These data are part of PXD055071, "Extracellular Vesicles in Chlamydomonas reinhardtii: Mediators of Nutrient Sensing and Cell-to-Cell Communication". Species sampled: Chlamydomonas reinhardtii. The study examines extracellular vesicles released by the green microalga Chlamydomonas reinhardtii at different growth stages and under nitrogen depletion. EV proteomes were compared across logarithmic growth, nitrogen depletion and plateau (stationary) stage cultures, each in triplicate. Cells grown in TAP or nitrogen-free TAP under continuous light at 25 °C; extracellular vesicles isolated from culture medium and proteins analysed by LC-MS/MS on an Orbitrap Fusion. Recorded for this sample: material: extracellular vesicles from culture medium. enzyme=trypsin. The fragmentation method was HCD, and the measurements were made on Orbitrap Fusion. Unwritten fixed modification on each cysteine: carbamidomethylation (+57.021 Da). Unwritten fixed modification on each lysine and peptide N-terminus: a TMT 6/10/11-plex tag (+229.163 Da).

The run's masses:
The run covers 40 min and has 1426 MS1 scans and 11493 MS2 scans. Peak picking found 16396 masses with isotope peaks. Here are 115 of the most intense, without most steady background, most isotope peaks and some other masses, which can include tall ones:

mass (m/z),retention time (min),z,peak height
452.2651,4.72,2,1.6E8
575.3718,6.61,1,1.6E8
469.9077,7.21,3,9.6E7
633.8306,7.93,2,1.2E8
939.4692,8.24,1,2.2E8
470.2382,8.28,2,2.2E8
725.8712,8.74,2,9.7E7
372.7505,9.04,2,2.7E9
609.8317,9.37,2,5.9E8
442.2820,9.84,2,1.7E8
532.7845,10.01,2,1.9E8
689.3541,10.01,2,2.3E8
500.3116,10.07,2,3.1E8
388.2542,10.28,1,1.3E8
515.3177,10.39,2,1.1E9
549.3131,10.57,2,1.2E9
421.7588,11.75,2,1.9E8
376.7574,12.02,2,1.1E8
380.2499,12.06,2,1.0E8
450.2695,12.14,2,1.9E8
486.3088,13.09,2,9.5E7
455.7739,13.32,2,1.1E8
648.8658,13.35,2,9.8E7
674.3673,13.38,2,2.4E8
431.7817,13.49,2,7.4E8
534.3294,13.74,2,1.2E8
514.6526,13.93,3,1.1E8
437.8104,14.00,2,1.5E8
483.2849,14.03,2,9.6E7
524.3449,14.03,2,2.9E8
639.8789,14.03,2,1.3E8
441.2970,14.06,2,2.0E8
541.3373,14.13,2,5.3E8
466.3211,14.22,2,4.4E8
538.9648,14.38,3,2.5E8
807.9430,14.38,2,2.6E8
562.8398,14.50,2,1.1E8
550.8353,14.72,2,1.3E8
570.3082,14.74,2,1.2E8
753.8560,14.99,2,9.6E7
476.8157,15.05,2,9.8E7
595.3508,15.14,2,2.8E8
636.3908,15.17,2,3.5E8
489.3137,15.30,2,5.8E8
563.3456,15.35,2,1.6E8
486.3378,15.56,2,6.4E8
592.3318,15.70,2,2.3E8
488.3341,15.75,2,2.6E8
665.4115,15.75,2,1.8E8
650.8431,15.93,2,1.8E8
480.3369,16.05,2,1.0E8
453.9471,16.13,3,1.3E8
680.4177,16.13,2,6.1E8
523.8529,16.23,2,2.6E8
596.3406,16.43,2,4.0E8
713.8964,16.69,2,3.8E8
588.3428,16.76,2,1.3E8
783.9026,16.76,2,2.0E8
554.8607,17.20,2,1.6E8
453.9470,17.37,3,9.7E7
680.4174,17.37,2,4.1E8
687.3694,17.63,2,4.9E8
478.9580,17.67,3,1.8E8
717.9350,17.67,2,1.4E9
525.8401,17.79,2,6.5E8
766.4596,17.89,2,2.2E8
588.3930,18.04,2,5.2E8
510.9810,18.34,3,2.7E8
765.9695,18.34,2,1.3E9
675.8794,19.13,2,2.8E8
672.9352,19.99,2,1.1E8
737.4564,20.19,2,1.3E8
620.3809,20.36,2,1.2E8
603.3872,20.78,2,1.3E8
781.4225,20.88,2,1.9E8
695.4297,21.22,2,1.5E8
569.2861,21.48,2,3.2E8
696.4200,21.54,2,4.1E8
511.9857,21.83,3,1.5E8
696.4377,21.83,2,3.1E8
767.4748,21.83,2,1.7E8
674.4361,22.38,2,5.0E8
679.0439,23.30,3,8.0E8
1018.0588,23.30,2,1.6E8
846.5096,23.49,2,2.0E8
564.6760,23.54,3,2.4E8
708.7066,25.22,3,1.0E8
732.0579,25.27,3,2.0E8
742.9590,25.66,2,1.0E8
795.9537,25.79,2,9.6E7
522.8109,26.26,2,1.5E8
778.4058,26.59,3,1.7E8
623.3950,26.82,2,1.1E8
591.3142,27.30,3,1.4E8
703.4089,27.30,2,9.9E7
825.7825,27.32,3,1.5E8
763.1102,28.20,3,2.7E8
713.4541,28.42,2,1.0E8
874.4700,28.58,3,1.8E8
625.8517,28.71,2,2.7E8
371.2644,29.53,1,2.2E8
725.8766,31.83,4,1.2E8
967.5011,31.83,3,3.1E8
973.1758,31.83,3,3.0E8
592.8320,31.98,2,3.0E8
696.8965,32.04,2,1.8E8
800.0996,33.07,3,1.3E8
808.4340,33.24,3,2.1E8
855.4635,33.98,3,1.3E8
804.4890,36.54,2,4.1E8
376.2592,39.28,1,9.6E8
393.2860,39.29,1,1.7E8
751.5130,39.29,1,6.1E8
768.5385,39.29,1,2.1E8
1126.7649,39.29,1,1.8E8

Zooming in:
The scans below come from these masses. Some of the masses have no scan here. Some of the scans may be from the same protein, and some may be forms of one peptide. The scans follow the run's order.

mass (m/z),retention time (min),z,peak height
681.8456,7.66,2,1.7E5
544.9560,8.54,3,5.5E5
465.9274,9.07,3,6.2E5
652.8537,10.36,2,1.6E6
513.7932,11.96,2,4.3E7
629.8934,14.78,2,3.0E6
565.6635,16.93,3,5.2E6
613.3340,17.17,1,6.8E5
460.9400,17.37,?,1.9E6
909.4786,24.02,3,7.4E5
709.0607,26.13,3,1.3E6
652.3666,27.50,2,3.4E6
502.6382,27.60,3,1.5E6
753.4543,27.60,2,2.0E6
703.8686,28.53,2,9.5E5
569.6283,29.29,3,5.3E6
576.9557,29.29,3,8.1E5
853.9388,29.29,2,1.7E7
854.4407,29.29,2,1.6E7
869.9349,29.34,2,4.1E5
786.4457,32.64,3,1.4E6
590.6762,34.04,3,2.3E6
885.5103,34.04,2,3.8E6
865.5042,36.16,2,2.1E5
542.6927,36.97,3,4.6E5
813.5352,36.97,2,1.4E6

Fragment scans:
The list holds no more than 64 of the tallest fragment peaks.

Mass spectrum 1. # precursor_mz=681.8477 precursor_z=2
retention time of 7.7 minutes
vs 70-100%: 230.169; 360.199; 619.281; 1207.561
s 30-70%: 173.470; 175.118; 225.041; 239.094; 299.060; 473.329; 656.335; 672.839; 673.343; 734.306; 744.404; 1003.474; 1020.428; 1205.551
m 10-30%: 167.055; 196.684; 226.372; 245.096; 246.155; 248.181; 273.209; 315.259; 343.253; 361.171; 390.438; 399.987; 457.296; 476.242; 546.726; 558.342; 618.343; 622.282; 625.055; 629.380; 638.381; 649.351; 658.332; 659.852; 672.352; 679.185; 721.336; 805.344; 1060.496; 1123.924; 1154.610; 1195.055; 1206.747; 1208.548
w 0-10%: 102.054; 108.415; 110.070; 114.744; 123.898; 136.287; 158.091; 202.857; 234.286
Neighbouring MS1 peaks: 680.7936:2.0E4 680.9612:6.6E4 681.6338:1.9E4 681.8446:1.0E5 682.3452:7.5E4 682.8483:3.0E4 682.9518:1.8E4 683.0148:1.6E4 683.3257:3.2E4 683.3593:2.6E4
Suggested sequence: LNTAN[+0.9840]GSDGGAR
Confidence: 99%
Peaks accounted for: {"y1": 175.118, "y2": 246.155, "y4": 360.199, "y7": 619.281, "y8": 734.306, "y9": 805.344, "y11": 1020.428, "b1": 343.253, "b2": 457.296, "b3": 558.342, "b4": 629.380, "b5": 744.404, "b8": 1003.474, "b9": 1060.496, "y1-NH3": 158.091, "a1": 315.259, "precursor-H2O 2+": 672.839, "precursor-NH3 2+": 673.343, "tag ion": 230.169}

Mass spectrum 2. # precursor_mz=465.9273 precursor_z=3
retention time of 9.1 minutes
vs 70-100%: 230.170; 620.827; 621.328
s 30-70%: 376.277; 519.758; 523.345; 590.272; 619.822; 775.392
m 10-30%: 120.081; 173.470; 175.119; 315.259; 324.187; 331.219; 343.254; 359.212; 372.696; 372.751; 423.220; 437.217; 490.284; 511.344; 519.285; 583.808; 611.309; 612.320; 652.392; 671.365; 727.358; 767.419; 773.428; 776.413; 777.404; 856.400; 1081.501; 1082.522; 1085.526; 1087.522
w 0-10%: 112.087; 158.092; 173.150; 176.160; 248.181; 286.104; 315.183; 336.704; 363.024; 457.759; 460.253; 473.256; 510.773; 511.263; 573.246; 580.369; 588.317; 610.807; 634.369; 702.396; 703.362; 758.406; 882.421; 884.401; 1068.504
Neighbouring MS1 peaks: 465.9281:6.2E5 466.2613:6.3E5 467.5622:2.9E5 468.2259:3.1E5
Suggested sequence: ENRDEFK
Confidence: 99%
Peaks accounted for: {"y1": 376.277, "y2": 523.345, "y3": 652.392, "y4": 767.419, "y6 2+": 519.285, "b1": 359.212, "b2": 473.256, "b3 2+": 315.183, "b4 2+": 372.696, "b5 2+": 437.217, "y3-H2O": 634.369, "y6-NH3 2+": 510.773, "b4-NH3": 727.358, "b5-NH3": 856.400, "a1": 331.219, "precursor-NH3 3+": 460.253, "imm(R-NH3)": 112.087, "imm(F)": 120.081, "tag ion": 230.170}

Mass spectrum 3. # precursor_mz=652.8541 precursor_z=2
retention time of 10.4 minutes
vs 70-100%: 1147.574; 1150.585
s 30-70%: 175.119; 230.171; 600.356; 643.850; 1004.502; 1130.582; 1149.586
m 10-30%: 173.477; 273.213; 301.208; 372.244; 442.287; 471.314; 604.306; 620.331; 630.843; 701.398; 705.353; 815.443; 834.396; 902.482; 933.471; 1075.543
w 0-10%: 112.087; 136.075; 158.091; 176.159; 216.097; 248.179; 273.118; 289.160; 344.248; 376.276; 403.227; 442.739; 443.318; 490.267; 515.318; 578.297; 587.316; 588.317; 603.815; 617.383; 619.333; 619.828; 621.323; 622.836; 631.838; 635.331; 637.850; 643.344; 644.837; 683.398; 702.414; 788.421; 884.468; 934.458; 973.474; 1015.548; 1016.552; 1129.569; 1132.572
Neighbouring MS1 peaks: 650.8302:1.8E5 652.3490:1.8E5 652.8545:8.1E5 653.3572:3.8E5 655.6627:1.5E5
Suggested sequence: AAVETNSLDR
Confidence: 99%
Peaks accounted for: {"y1": 175.119, "y3": 403.227, "y4": 490.267, "y5": 604.306, "y6": 705.353, "y7": 834.396, "y8": 933.471, "y9": 1004.502, "b1": 301.208, "b2": 372.244, "b3": 471.314, "b4": 600.356, "b5": 701.398, "b6": 815.443, "b7": 902.482, "b9": 1130.582, "y1-NH3": 158.091, "y2-NH3": 273.118, "b5-H2O": 683.398, "b7-H2O": 884.468, "a1": 273.213, "a2": 344.248, "a3": 443.318, "precursor-H2O 2+": 643.850, "int(TN)": 216.097, "imm(R-NH3)": 112.087, "tag ion": 230.171}

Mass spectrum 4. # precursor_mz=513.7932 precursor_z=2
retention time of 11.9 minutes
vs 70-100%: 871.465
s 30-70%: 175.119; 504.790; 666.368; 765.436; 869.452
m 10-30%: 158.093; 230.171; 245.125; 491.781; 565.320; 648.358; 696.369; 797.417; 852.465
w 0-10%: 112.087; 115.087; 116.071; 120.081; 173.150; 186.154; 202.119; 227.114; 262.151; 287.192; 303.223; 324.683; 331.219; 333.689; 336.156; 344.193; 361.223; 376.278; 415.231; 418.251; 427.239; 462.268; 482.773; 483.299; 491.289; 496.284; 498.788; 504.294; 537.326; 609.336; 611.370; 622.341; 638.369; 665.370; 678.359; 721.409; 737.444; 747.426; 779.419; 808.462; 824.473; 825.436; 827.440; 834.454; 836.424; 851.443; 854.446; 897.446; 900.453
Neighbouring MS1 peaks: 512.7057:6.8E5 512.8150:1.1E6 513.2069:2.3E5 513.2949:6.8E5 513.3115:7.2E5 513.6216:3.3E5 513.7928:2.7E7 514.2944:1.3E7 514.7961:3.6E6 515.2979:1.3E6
Suggested sequence: TSFTVSR
Confidence: 95%
Peaks accounted for: {"y1": 175.119, "y2": 262.151, "y3": 361.223, "y4": 462.268, "y5": 609.336, "y6": 696.369, "b1": 331.219, "b2": 418.251, "b3": 565.320, "b4": 666.368, "b5": 765.436, "b6": 852.465, "y1-NH3": 158.093, "y2-NH3": 245.125, "y3-NH3": 344.193, "y6-H2O": 678.359, "b4-H2O": 648.358, "b5-H2O": 747.426, "b6-H2O": 834.454, "a1": 303.223, "a3": 537.326, "a4": 638.369, "a5": 737.444, "a6": 824.473, "precursor-H2O 2+": 504.790, "int(SFT)": 336.156, "imm(R-NH3)": 112.087, "imm(F)": 120.081, "tag ion": 230.171}

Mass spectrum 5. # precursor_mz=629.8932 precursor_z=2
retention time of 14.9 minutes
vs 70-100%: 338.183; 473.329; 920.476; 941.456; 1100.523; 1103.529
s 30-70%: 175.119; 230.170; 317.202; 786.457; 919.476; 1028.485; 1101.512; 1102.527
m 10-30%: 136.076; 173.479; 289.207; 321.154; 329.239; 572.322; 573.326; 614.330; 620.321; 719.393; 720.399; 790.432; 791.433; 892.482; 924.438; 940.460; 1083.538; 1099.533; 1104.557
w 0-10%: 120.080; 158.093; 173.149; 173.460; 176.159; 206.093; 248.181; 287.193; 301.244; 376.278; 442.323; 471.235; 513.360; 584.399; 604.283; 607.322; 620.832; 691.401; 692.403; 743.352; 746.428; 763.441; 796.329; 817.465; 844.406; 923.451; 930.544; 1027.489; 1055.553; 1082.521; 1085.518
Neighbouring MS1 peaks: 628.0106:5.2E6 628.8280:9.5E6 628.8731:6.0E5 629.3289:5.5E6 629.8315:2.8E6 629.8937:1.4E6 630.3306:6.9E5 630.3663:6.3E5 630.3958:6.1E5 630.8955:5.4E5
Suggested sequence: VIAASDPK
Confidence: 90%
Peaks accounted for: {"y1": 376.278, "y2": 473.329, "y5": 746.428, "y6": 817.465, "y7": 930.544, "b1": 329.239, "b2": 442.323, "b3": 513.360, "b4": 584.399, "b6": 786.457, "a1": 301.244, "tag ion": 230.170}

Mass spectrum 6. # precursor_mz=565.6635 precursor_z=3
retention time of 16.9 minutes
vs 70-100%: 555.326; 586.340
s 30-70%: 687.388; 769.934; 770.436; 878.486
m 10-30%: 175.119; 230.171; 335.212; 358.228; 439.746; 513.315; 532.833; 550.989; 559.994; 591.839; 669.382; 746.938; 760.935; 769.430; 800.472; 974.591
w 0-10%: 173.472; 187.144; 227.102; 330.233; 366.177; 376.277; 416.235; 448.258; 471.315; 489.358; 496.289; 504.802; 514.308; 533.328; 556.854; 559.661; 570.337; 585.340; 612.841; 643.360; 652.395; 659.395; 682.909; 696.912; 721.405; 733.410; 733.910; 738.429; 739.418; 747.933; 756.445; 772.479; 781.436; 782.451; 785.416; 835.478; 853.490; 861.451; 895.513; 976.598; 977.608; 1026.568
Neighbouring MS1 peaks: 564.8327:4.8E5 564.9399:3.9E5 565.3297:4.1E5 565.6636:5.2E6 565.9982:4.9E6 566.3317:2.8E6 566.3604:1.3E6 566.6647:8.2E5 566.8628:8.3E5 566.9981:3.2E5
Suggested sequence: QLDTLPERPLQR
Confidence: 99%
Peaks accounted for: {"y1": 175.119, "y4": 513.315, "y5 2+": 335.212, "y7": 895.513, "y7 2+": 448.258, "y8 2+": 504.802, "y9 2+": 555.326, "y10 2+": 612.841, "y11 2+": 669.382, "b1": 358.228, "b2": 471.315, "b3": 586.340, "b4": 687.388, "b5": 800.472, "b7": 1026.568, "b8 2+": 591.839, "b10 2+": 696.912, "b11 2+": 760.935, "y4-NH3": 496.289, "y5-NH3": 652.395, "y6-NH3": 781.436, "y7-NH3": 878.486, "y7-NH3 2+": 439.746, "a1": 330.233, "a4": 659.395, "a5": 772.479, "precursor-H2O 3+": 559.661, "precursor-NH3 3+": 559.994, "int(PE)": 227.102, "int(PERPLQ)": 721.405, "tag ion": 230.171}

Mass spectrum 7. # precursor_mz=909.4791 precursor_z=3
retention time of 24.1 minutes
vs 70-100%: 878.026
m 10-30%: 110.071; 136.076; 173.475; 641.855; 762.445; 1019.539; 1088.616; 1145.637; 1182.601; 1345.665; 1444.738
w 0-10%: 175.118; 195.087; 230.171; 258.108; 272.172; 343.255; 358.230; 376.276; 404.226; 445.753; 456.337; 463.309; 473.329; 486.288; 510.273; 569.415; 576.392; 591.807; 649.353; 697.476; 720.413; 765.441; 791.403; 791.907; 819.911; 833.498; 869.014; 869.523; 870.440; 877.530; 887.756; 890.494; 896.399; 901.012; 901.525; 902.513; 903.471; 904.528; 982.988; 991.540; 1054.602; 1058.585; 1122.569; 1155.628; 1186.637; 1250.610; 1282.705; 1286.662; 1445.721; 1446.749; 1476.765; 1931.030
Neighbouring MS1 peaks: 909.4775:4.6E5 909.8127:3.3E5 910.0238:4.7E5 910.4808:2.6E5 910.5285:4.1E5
Suggested sequence: QQYIQEYYVHGPSAAGELSK
Confidence: 99%
Peaks accounted for: {"y1": 376.276, "y2": 463.309, "y3": 576.392, "y6": 833.498, "y7": 904.528, "y9": 1088.616, "y10": 1145.637, "y11": 1282.705, "y11 2+": 641.855, "b1": 358.230, "b2": 486.288, "b3": 649.353, "b5": 890.494, "b6": 1019.539, "b7": 1182.601, "b8": 1345.665, "b9": 1444.738, "b10 2+": 791.403, "b11 2+": 819.911, "b15 2+": 982.988, "a6": 991.540, "precursor-H2O 3+": 903.471, "int(HG)": 195.087, "int(QE)": 258.108, "imm(H)": 110.071, "imm(Y)": 136.076, "tag ion": 230.171, "b10 2+ isotope": 791.907}

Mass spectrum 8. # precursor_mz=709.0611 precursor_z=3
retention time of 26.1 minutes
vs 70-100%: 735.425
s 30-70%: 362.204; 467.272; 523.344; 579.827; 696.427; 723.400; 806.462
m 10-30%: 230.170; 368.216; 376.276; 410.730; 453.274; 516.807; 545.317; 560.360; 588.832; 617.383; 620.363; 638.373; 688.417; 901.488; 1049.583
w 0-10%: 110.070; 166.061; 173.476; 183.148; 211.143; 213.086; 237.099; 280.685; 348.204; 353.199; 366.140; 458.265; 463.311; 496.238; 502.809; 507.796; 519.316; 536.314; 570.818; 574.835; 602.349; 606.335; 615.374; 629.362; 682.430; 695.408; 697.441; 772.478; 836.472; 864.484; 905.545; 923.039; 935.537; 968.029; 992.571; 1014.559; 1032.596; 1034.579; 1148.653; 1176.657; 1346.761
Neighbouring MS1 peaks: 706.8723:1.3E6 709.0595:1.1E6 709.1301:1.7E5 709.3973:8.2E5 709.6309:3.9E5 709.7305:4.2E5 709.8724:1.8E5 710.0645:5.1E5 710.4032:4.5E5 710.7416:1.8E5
Suggested sequence: no confident match

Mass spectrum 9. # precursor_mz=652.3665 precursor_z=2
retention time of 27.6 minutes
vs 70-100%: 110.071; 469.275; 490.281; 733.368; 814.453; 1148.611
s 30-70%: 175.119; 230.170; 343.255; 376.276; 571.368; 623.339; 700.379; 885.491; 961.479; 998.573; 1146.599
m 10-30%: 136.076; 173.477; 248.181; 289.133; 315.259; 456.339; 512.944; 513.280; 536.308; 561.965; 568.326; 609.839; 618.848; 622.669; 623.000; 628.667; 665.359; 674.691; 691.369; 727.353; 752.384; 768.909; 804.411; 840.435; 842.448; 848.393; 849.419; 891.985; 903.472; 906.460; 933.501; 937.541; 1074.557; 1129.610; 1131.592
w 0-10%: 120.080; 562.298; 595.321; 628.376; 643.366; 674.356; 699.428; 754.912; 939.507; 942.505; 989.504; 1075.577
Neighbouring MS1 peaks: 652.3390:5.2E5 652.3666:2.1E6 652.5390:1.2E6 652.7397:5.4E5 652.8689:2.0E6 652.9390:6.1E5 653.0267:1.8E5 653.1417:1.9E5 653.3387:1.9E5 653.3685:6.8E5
Suggested sequence: LLDGADALMR
Confidence: 99%
Peaks accounted for: {"y1": 175.119, "y4": 490.281, "y7": 733.368, "y8": 848.393, "y9": 961.479, "b1": 343.255, "b2": 456.339, "b3": 571.368, "b5": 699.428, "b6": 814.453, "b7": 885.491, "b8": 998.573, "b9": 1129.610, "y2-NH3": 289.133, "a1": 315.259, "precursor-H2O 2+": 643.366, "tag ion": 230.170}
Probable co-eluting peptide: QDPYAVLVLADQTHR [z=3] - y6 727.353, b5 804.411, y7 840.435, y8 939.507

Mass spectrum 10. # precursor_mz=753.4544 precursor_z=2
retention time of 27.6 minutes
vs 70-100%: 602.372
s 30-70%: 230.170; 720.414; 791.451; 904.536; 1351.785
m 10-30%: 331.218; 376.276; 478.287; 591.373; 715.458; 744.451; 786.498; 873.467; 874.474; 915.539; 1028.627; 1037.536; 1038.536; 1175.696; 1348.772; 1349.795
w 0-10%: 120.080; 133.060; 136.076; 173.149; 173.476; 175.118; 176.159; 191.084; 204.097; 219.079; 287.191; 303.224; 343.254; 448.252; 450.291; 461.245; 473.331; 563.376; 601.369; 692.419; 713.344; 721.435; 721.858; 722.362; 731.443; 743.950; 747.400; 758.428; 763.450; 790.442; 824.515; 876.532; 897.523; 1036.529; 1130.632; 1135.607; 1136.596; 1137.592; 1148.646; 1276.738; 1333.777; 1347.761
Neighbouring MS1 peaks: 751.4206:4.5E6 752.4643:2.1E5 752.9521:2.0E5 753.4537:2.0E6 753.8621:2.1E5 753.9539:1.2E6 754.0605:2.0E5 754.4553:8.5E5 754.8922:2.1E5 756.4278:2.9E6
Suggested sequence: TFIEALPEK
Confidence: 99%
Peaks accounted for: {"y1": 376.276, "y3": 602.372, "y4": 715.458, "y5": 786.498, "y6": 915.539, "y7": 1028.627, "y8": 1175.696, "b1": 331.218, "b2": 478.287, "b3": 591.373, "b4": 720.414, "b5": 791.451, "b6": 904.536, "b8": 1130.632, "y6-H2O": 897.523, "a1": 303.224, "a2": 450.291, "a3": 563.376, "a4": 692.419, "precursor-H2O 2+": 744.451, "imm(F)": 120.080, "tag ion": 230.170}

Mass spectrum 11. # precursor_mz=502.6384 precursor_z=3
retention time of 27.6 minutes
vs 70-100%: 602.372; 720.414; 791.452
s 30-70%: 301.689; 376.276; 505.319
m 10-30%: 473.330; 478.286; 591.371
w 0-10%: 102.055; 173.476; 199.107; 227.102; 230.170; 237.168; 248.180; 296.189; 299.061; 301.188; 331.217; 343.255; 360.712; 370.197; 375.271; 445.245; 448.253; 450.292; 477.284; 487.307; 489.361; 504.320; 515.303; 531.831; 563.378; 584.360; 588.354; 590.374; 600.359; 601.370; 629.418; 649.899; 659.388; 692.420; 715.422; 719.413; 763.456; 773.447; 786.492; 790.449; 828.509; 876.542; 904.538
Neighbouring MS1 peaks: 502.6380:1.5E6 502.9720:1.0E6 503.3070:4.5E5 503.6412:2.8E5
The same neutral mass as scan 10, at another charge and at about the same time. Shared peaks include scan 10's b2, b3, b4, b5, b6, y1, y3 and y5.
Suggested sequence: TFIEALPEK
Confidence: 99%
Peaks accounted for: {"y1": 376.276, "y2": 505.319, "y3": 602.372, "y3 2+": 301.689, "y5": 786.492, "y8 2+": 588.354, "b1": 331.217, "b2": 478.286, "b3": 591.371, "b4": 720.414, "b5": 791.452, "b6": 904.538, "y2-H2O": 487.307, "y3-H2O": 584.360, "b5-H2O": 773.447, "a2": 450.292, "a3": 563.378, "a4": 692.420, "a5": 763.456, "a6": 876.542, "int(PE-CO)": 199.107, "int(PE)": 227.102, "imm(E)": 102.055, "tag ion": 230.170}

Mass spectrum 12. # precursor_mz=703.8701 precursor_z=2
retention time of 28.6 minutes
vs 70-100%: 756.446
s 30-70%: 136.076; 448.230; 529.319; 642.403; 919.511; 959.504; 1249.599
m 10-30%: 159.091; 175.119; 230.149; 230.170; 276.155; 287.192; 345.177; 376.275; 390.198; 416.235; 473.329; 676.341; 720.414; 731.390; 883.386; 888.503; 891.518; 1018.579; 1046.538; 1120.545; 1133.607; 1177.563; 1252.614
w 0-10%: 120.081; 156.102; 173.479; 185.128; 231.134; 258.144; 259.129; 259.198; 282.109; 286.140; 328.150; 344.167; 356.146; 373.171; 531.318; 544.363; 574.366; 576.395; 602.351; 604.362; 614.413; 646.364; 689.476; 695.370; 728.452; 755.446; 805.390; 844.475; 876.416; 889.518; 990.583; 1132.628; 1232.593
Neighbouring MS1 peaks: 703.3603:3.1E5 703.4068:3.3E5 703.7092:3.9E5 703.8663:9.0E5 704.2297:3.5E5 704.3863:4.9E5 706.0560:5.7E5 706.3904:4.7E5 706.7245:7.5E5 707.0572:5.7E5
Suggested sequence: GPFAEIDSWR
Confidence: 99%
Peaks accounted for: {"y1": 175.119, "y3": 448.230, "y5": 676.341, "y6": 805.390, "y7": 876.416, "y9": 1120.545, "b1": 287.192, "b3": 531.318, "b4": 602.351, "b5": 731.390, "b6": 844.475, "b7": 959.504, "b8": 1046.538, "y2-NH3": 344.167, "a1": 259.198, "imm(F)": 120.081, "imm(W)": 159.091, "tag ion": 230.170}

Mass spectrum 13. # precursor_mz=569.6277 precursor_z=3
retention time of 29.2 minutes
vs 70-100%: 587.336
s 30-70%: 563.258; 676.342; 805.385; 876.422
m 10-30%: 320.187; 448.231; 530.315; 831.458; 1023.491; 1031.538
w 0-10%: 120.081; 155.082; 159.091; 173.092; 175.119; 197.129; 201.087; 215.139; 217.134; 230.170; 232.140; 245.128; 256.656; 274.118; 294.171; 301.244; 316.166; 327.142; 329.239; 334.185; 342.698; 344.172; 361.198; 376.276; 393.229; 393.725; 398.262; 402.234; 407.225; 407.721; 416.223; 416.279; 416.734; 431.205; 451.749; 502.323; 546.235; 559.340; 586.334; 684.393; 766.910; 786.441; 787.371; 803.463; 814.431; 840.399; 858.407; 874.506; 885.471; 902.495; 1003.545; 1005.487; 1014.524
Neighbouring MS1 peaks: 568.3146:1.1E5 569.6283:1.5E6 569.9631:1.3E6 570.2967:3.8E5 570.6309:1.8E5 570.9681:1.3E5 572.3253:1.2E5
Against scan 12, the neutral mass is about 300.14 Da heavier. Shared peaks include scan 12's y1, y3, y5, y6 and y7. Shifted by that mass: that scan's b1 to 587.336 (b4 here), b3 to 831.458 (b6 here), b4 to 902.495 (b7 here), b5 to 1031.538 (b8 here).
Suggested sequence: VSNGPFAEIDSWR
Confidence: 99%
Peaks accounted for: {"y1": 175.119, "y2": 361.198, "y3": 448.231, "y4": 563.258, "y5": 676.342, "y6": 805.385, "y7": 876.422, "y8": 1023.491, "b1": 329.239, "b3": 530.315, "b4": 587.336, "b5": 684.393, "b6": 831.458, "b7": 902.495, "b8": 1031.538, "y2-NH3": 344.172, "y3-NH3": 431.205, "y4-NH3": 546.235, "y6-H2O": 787.371, "y7-H2O": 858.407, "y8-H2O": 1005.487, "b2-H2O": 398.262, "b6-NH3": 814.431, "b7-NH3": 885.471, "a1": 301.244, "a3": 502.323, "a4": 559.340, "a6": 803.463, "a8": 1003.545, "int(GP)": 155.082, "int(AE-CO)": 173.092, "int(AE)": 201.087, "int(PF-CO)": 217.134, "int(PF)": 245.128, "int(SW)": 274.118, "int(PFA)": 316.166, "imm(F)": 120.081, "imm(W)": 159.091, "tag ion": 230.170}

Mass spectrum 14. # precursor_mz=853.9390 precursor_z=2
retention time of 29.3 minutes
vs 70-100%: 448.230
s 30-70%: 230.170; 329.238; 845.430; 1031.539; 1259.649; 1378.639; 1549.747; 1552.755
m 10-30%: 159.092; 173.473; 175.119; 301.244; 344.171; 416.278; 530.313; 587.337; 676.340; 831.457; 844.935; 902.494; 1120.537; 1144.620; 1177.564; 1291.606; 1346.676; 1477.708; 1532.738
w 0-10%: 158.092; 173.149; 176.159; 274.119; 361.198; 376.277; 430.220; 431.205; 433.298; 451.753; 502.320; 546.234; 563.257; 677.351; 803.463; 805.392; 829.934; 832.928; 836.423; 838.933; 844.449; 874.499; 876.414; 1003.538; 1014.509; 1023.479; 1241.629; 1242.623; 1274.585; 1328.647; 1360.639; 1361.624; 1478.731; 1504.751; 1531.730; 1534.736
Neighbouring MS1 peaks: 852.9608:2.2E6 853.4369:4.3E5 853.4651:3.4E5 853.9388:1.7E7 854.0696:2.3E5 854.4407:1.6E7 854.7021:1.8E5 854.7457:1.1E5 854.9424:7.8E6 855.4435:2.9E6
Same neutral mass as scan 13, at another charge and at about the same time. Shared peaks include that scan's b7, b8, y1, y2, y3, y4, y5 and y7.
Suggested sequence: VSNGPFAEIDSWR
Confidence: 99%
Peaks accounted for: {"y1": 175.119, "y2": 361.198, "y3": 448.230, "y4": 563.257, "y5": 676.340, "y7": 876.414, "y9": 1120.537, "y10": 1177.564, "y11": 1291.606, "y12": 1378.639, "b1": 329.238, "b3": 530.313, "b4": 587.337, "b6": 831.457, "b7": 902.494, "b8": 1031.539, "b9": 1144.620, "b10": 1259.649, "b11": 1346.676, "y1-NH3": 158.092, "y2-NH3": 344.171, "y3-H2O": 430.220, "y3-NH3": 431.205, "y4-NH3": 546.234, "y11-NH3": 1274.585, "y12-H2O": 1360.639, "y12-NH3": 1361.624, "b8-NH3": 1014.509, "b10-H2O": 1241.629, "b10-NH3": 1242.623, "a1": 301.244, "a3": 502.320, "a6": 803.463, "a7": 874.499, "a8": 1003.538, "precursor-H2O 2+": 844.935, "precursor-NH3 2+": 845.430, "int(SW)": 274.119, "imm(W)": 159.092, "tag ion": 230.170}

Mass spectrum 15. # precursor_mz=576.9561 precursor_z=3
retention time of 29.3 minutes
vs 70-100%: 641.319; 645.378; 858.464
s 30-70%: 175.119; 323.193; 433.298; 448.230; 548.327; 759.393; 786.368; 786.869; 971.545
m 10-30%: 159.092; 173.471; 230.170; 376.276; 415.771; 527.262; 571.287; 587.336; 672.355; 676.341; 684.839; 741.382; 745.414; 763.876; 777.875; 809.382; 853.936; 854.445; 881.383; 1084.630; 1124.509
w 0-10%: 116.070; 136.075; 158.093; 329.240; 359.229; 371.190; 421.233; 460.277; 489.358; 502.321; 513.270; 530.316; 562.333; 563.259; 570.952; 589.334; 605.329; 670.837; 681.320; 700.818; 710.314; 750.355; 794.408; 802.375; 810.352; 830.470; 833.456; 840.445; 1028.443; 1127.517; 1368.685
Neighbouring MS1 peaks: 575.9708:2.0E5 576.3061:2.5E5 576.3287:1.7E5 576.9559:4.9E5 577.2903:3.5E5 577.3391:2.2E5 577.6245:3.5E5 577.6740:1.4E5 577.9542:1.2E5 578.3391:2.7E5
Relative to scan 14, the neutral mass is about 21.98 Da heavier. Shared peaks include that scan's b1, b3, b4, y1, y3, y4 and y5. Moved by the same mass: scan 14's b11 to 1368.685.
Suggested sequence: VSNGPFAEIDSWR, carrying a sodium ion in place of a proton (+21.982 Da) at an undetermined site
Confidence: 90%
Peaks accounted for: {"y1": 175.119, "y3": 448.230, "y4": 563.259, "y5": 676.341, "y12 2+": 700.818, "b1": 329.240, "b3": 530.316, "b4": 587.336, "b11": 1368.685, "y1-NH3": 158.093, "y6-NH3": 810.352, "y7-NH3": 881.383, "y8-NH3": 1028.443, "y9-H2O": 1124.509, "a3": 502.321, "precursor-H2O 3+": 570.952, "precursor-NH3 3+": 571.287, "imm(W)": 159.092, "tag ion": 230.170}

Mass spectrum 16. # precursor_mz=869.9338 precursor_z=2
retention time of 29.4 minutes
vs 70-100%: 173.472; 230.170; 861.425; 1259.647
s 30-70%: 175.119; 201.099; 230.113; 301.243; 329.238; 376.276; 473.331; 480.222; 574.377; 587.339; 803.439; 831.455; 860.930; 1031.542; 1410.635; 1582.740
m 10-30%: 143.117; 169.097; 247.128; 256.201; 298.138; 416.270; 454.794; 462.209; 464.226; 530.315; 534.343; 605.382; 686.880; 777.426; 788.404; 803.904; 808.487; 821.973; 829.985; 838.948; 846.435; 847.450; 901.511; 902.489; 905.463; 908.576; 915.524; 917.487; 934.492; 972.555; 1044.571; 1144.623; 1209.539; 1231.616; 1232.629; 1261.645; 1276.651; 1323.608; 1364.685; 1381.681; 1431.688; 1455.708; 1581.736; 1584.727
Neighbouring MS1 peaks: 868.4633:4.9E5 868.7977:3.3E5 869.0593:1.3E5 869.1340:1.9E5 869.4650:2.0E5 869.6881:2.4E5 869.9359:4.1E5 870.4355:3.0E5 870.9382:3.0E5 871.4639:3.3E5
Relative to scan 14, this peptide measures about 31.99 Da heavier. Recurring here: that scan's b3, b4, b6, b7, b8, b9, b10 and y1. Shifted by that mass: scan 14's y3 to 480.222, y10 to 1209.539, y11 to 1323.608, y12 to 1410.635.
Suggested sequence: VSNGPFAEIDSW[+31.9898]R
Confidence: 90%
Peaks accounted for: {"y1": 175.119, "y3": 480.222, "y10": 1209.539, "y11": 1323.608, "y12": 1410.635, "b1": 329.238, "b2": 416.270, "b3": 530.315, "b4": 587.339, "b6": 831.455, "b7": 902.489, "b8": 1031.542, "b9": 1144.623, "b10": 1259.647, "y3-H2O": 462.209, "a1": 301.243, "precursor-H2O 2+": 860.930, "precursor-NH3 2+": 861.425, "tag ion": 230.170}

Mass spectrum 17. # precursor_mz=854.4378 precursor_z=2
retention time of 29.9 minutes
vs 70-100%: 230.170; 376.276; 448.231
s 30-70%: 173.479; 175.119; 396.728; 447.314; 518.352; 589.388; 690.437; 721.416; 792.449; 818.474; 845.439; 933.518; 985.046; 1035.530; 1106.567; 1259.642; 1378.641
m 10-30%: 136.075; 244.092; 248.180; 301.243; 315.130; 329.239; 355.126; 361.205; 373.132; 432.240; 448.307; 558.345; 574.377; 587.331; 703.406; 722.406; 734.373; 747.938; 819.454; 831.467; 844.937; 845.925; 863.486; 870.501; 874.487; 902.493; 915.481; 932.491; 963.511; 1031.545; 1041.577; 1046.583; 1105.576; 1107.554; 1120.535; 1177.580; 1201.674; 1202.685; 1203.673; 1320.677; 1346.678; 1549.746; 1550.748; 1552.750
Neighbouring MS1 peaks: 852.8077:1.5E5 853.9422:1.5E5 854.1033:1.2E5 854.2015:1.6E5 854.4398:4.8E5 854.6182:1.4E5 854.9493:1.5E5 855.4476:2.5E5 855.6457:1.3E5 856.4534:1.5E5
Suggested sequence: VSNGPFAEIDSWR as its M+1 isotope
Confidence: 99%
Peaks accounted for: {"y1": 175.119, "y2": 361.205, "y3": 448.231, "y9": 1120.535, "y10": 1177.580, "y12": 1378.641, "b1": 329.239, "b4": 587.331, "b6": 831.467, "b7": 902.493, "b8": 1031.545, "b10": 1259.642, "b11": 1346.678, "a1": 301.243, "precursor-H2O 2+": 844.937, "precursor-NH3 2+": 845.439, "tag ion": 230.170}

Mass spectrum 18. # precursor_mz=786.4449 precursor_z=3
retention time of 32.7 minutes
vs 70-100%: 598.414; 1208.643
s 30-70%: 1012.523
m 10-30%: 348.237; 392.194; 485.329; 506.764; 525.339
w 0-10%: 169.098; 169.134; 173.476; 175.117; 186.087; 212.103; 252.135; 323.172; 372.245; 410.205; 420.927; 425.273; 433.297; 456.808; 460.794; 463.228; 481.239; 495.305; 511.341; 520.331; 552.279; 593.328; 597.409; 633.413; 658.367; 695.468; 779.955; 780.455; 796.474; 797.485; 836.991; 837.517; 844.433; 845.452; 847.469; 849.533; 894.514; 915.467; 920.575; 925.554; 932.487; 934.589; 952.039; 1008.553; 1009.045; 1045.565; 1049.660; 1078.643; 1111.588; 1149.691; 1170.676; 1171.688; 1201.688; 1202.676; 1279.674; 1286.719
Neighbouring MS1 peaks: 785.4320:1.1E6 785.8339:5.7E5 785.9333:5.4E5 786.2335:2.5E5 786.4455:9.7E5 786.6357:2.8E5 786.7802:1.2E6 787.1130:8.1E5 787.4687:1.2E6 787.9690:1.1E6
Suggested sequence: AALLPPGASAAPVPAGELSPWR
Confidence: 99%
Peaks accounted for: {"y1": 175.117, "y5": 658.367, "y7": 844.433, "y8": 915.467, "y9": 1012.523, "y9 2+": 506.764, "y10": 1111.588, "y11": 1208.643, "y12": 1279.674, "b2": 372.245, "b3": 485.329, "b4": 598.414, "b5": 695.468, "b7": 849.533, "b8": 920.575, "b10": 1078.643, "b11": 1149.691, "int(AP)": 169.098, "int(PPG)": 252.135, "int(PPGA)": 323.172, "int(PPGAS)": 410.205, "int(PPGASA)": 481.239}

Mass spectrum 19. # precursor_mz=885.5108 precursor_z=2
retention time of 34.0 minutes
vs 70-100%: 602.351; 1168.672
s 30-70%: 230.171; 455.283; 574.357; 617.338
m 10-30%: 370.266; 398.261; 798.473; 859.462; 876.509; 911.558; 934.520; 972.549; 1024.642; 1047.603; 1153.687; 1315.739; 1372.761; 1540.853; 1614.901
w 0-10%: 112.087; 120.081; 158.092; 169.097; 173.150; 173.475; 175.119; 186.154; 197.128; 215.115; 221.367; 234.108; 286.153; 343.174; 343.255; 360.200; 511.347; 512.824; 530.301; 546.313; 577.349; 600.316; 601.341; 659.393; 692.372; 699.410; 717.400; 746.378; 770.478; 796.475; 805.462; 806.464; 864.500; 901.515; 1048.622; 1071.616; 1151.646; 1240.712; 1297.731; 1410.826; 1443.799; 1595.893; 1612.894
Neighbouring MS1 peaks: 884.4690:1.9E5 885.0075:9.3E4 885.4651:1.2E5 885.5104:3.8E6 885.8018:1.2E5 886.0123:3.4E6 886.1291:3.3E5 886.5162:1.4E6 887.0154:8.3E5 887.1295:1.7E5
Suggested sequence: PAGFPVLLESGLGAGR
Confidence: 99%
Peaks accounted for: {"y1": 175.119, "y4": 360.200, "y6": 530.301, "y7": 617.338, "y8": 746.378, "y9": 859.462, "y10": 972.549, "y11": 1071.616, "y12": 1168.672, "y13": 1315.739, "y14": 1372.761, "y15": 1443.799, "b2": 398.261, "b3": 455.283, "b4": 602.351, "b5": 699.410, "b6": 798.473, "b7": 911.558, "b8": 1024.642, "b9": 1153.687, "b10": 1240.712, "b11": 1297.731, "b12": 1410.826, "b15": 1595.893, "y1-NH3": 158.092, "y2-NH3": 215.115, "y3-NH3": 286.153, "y4-NH3": 343.174, "y7-NH3": 600.316, "y12-NH3": 1151.646, "a2": 370.266, "a4": 574.357, "a6": 770.478, "precursor-H2O 2+": 876.509, "int(PV)": 197.128, "imm(R-NH3)": 112.087, "imm(F)": 120.081, "tag ion": 230.171}

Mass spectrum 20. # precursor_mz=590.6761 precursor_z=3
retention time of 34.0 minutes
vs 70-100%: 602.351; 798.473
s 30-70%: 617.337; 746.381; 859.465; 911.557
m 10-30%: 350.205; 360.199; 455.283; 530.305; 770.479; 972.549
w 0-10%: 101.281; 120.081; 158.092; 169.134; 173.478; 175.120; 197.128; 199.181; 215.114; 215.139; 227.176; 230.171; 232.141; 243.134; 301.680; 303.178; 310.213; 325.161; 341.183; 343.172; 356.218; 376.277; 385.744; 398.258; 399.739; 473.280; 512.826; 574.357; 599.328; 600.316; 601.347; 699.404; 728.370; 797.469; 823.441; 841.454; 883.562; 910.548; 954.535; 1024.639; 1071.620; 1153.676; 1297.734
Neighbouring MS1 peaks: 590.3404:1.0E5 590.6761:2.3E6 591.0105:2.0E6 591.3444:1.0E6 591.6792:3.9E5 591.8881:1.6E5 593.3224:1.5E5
Same neutral mass as scan 19, in a different charge state and at about the same time. The peaks in common include scan 19's y1, y4, y6, y7, y8, y9, y10 and y11.
Suggested sequence: PAGFPVLLESGLGAGR
Confidence: 99%
Peaks accounted for: {"y1": 175.120, "y2": 232.141, "y3": 303.178, "y4": 360.199, "y5": 473.280, "y6": 530.305, "y7": 617.337, "y8": 746.381, "y9": 859.465, "y10": 972.549, "y11": 1071.620, "b2": 398.258, "b3": 455.283, "b4": 602.351, "b5": 699.404, "b6": 798.473, "b7": 911.557, "b8": 1024.639, "b9": 1153.676, "b11": 1297.734, "y1-NH3": 158.092, "y2-NH3": 215.114, "y4-NH3": 343.172, "y7-H2O": 599.328, "y7-NH3": 600.316, "y8-H2O": 728.370, "y9-H2O": 841.454, "y10-H2O": 954.535, "a4": 574.357, "a6": 770.479, "a7": 883.562, "int(PV-CO)": 169.134, "int(PV)": 197.128, "int(LL-CO)": 199.181, "int(LE-CO)": 215.139, "int(LL)": 227.176, "int(LE)": 243.134, "int(PVL)": 310.213, "int(LLE)": 356.218, "imm(F)": 120.081, "tag ion": 230.171}

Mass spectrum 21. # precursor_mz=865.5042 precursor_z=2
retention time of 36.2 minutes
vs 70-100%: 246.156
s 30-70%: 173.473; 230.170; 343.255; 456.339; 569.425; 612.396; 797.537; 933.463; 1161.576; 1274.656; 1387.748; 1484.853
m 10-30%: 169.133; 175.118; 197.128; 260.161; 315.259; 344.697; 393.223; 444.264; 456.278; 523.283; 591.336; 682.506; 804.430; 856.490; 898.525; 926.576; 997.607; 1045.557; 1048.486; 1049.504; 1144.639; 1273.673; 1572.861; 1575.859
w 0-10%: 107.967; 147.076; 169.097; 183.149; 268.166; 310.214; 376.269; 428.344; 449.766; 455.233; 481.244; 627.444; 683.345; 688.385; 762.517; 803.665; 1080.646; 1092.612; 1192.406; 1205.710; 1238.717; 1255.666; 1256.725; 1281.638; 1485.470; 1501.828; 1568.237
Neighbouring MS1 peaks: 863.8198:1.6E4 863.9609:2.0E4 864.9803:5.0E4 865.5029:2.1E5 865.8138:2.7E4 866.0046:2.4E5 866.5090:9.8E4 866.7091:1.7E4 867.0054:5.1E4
Suggested sequence: LLLLDEATSALDAR
Confidence: 90%
Peaks accounted for: {"y1": 175.118, "y2": 246.156, "y8": 804.430, "y9": 933.463, "y10": 1048.486, "y11": 1161.576, "y12": 1274.656, "y13": 1387.748, "b1": 343.255, "b2": 456.339, "b3": 569.425, "b4": 682.506, "b5": 797.537, "b6": 926.576, "b7": 997.607, "b10": 1256.725, "b12": 1484.853, "b8-H2O": 1080.646, "b10-H2O": 1238.717, "a1": 315.259, "a2": 428.344, "precursor-H2O 2+": 856.490, "tag ion": 230.170}

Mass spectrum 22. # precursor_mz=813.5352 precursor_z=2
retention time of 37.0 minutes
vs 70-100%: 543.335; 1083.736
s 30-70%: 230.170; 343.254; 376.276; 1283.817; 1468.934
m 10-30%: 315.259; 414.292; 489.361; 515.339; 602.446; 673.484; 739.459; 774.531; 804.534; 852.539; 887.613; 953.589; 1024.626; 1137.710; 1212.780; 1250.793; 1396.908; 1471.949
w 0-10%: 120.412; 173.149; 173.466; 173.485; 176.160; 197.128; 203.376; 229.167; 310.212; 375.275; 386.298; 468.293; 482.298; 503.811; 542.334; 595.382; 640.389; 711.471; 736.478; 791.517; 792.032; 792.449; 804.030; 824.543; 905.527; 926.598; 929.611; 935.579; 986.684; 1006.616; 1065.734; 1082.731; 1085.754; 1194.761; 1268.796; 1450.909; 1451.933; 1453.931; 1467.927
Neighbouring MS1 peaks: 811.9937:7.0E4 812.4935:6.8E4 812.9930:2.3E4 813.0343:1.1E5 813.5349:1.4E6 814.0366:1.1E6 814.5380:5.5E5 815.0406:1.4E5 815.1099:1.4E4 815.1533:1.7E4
Suggested sequence: LAEPVLTALLK
Confidence: 99%
Peaks accounted for: {"y1": 376.276, "y2": 489.361, "y3": 602.446, "y4": 673.484, "y5": 774.531, "y6": 887.613, "y7": 986.684, "y8": 1083.736, "y9": 1212.780, "y10": 1283.817, "b1": 343.254, "b2": 414.292, "b3": 543.335, "b4": 640.389, "b5": 739.459, "b6": 852.539, "b7": 953.589, "b8": 1024.626, "b9": 1137.710, "b10": 1250.793, "y8-H2O": 1065.734, "y9-H2O": 1194.761, "b7-H2O": 935.579, "b8-H2O": 1006.616, "a1": 315.259, "a2": 386.298, "a3": 515.339, "a6": 824.543, "precursor-H2O 2+": 804.534, "int(PV)": 197.128, "int(PVL)": 310.212, "int(PVLTA)": 482.298, "int(PVLTAL)": 595.382, "tag ion": 230.170}

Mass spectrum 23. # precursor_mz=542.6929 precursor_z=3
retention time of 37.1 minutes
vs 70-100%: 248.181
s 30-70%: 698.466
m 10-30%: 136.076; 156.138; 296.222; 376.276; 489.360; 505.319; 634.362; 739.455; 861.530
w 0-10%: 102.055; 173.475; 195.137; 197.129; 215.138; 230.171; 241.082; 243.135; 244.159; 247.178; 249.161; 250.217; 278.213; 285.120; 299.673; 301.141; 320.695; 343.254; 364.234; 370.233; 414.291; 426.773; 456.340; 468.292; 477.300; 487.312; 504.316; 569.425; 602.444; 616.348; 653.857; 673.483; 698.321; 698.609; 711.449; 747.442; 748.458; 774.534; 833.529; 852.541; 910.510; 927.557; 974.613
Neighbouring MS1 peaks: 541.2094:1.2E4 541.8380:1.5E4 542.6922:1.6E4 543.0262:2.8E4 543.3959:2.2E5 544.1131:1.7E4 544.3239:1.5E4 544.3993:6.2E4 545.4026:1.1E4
Same neutral mass as scan 22, at another charge and at about the same time. Shared peaks include that scan's b2, b5, b6, y1, y2, y3, y4 and y5.
Suggested sequence: LAEPVLTALLK
Confidence: 99%
Peaks accounted for: {"y1": 376.276, "y2": 489.360, "y3": 602.444, "y4": 673.483, "y5": 774.534, "b1": 343.254, "b2": 414.291, "b5": 739.455, "b6": 852.541, "imm(E)": 102.055, "tag ion": 230.171}

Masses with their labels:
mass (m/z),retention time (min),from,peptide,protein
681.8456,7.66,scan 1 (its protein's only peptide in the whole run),LNTAN[+0.9840]GSDGGAR,TOG domain-containing protein (A0A2K3DAQ4) (rests on one peptide)
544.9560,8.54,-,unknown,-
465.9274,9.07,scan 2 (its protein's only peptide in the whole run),ENRDEFK,E2 ubiquitin-conjugating enzyme (A8IYA3) (rests on one peptide)
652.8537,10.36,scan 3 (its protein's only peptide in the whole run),AAVETNSLDR,PH domain-containing protein (A0A2K3CT15) (rests on one peptide)
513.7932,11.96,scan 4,TSFTVSR,Polycystin cation channel PKD1/PKD2 domain-containing protein (A0A2K3CZJ6)
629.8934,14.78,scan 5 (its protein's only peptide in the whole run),VIAASDPK,phosphoribosylaminoimidazole carboxylase (A8IJJ8) (rests on one peptide)
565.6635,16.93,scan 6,QLDTLPERPLQR,Polycystin cation channel PKD1/PKD2 domain-containing protein (A0A2K3CZJ6)
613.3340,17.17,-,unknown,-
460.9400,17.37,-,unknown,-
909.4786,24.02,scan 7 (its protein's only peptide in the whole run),QQYIQEYYVHGPSAAGELSK,Ammonium transporter (Q8LJU0) (rests on one peptide)
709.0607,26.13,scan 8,unknown,-
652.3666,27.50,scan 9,LLDGADALMR,Polycystin cation channel PKD1/PKD2 domain-containing protein (A0A2K3CZJ6)
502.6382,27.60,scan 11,TFIEALPEK,MDR-like ABC transporter (A0A2K3CQM8)
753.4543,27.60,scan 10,TFIEALPEK,MDR-like ABC transporter (A0A2K3CQM8)
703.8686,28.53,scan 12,GPFAEIDSWR,Uncharacterized protein (A0A2K3DC16)
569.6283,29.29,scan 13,VSNGPFAEIDSWR,Uncharacterized protein (A0A2K3DC16)
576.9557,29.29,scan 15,"VSNGPFAEIDSWR and a sodium ion in place of a proton (+21.982 Da), position not fixed by the fragments",Uncharacterized protein (A0A2K3DC16)
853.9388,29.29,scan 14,VSNGPFAEIDSWR,Uncharacterized protein (A0A2K3DC16)
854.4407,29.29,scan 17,VSNGPFAEIDSWR as its M+1 isotope,Uncharacterized protein (A0A2K3DC16)
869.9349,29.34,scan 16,VSNGPFAEIDSW[+31.9898]R,Uncharacterized protein (A0A2K3DC16)
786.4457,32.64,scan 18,AALLPPGASAAPVPAGELSPWR,Polycystin cation channel PKD1/PKD2 domain-containing protein (A0A2K3CZJ6)
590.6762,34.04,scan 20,PAGFPVLLESGLGAGR,Polycystin cation channel PKD1/PKD2 domain-containing protein (A0A2K3CZJ6)
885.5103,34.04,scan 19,PAGFPVLLESGLGAGR,Polycystin cation channel PKD1/PKD2 domain-containing protein (A0A2K3CZJ6)
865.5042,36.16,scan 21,LLLLDEATSALDAR,a variant or close relative of MDR-like ABC transporter (A0A2K3CQM8)
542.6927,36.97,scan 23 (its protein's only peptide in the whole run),LAEPVLTALLK,Serine/threonine protein phosphatase 2A regulatory subunit (A8HS05) (rests on one peptide)
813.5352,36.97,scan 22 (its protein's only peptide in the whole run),LAEPVLTALLK,Serine/threonine protein phosphatase 2A regulatory subunit (A8HS05) (rests on one peptide)

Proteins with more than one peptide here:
- Scans 4, 6, 9, 18, 19 and 20: 5 peptides of Polycystin cation channel PKD1/PKD2 domain-containing protein (CHLRE_13g569550v5, A0A2K3CZJ6). These scans cover residues 264-275, 300-321, 2686-2692, 2952-2967 and 3723-3732 of its 4408 residues.
- Scans 10, 11 and 21: 2 peptides of MDR-like ABC transporter (CHLRE_17g725200v5, A0A2K3CQM8) or of its close relatives.
- Scans 12, 13, 14, 15, 16 and 17: 2 peptides of Uncharacterized protein (CHLRE_10g463370v5, A0A2K3DC16). These scans cover residues 184-196 of its 380 residues.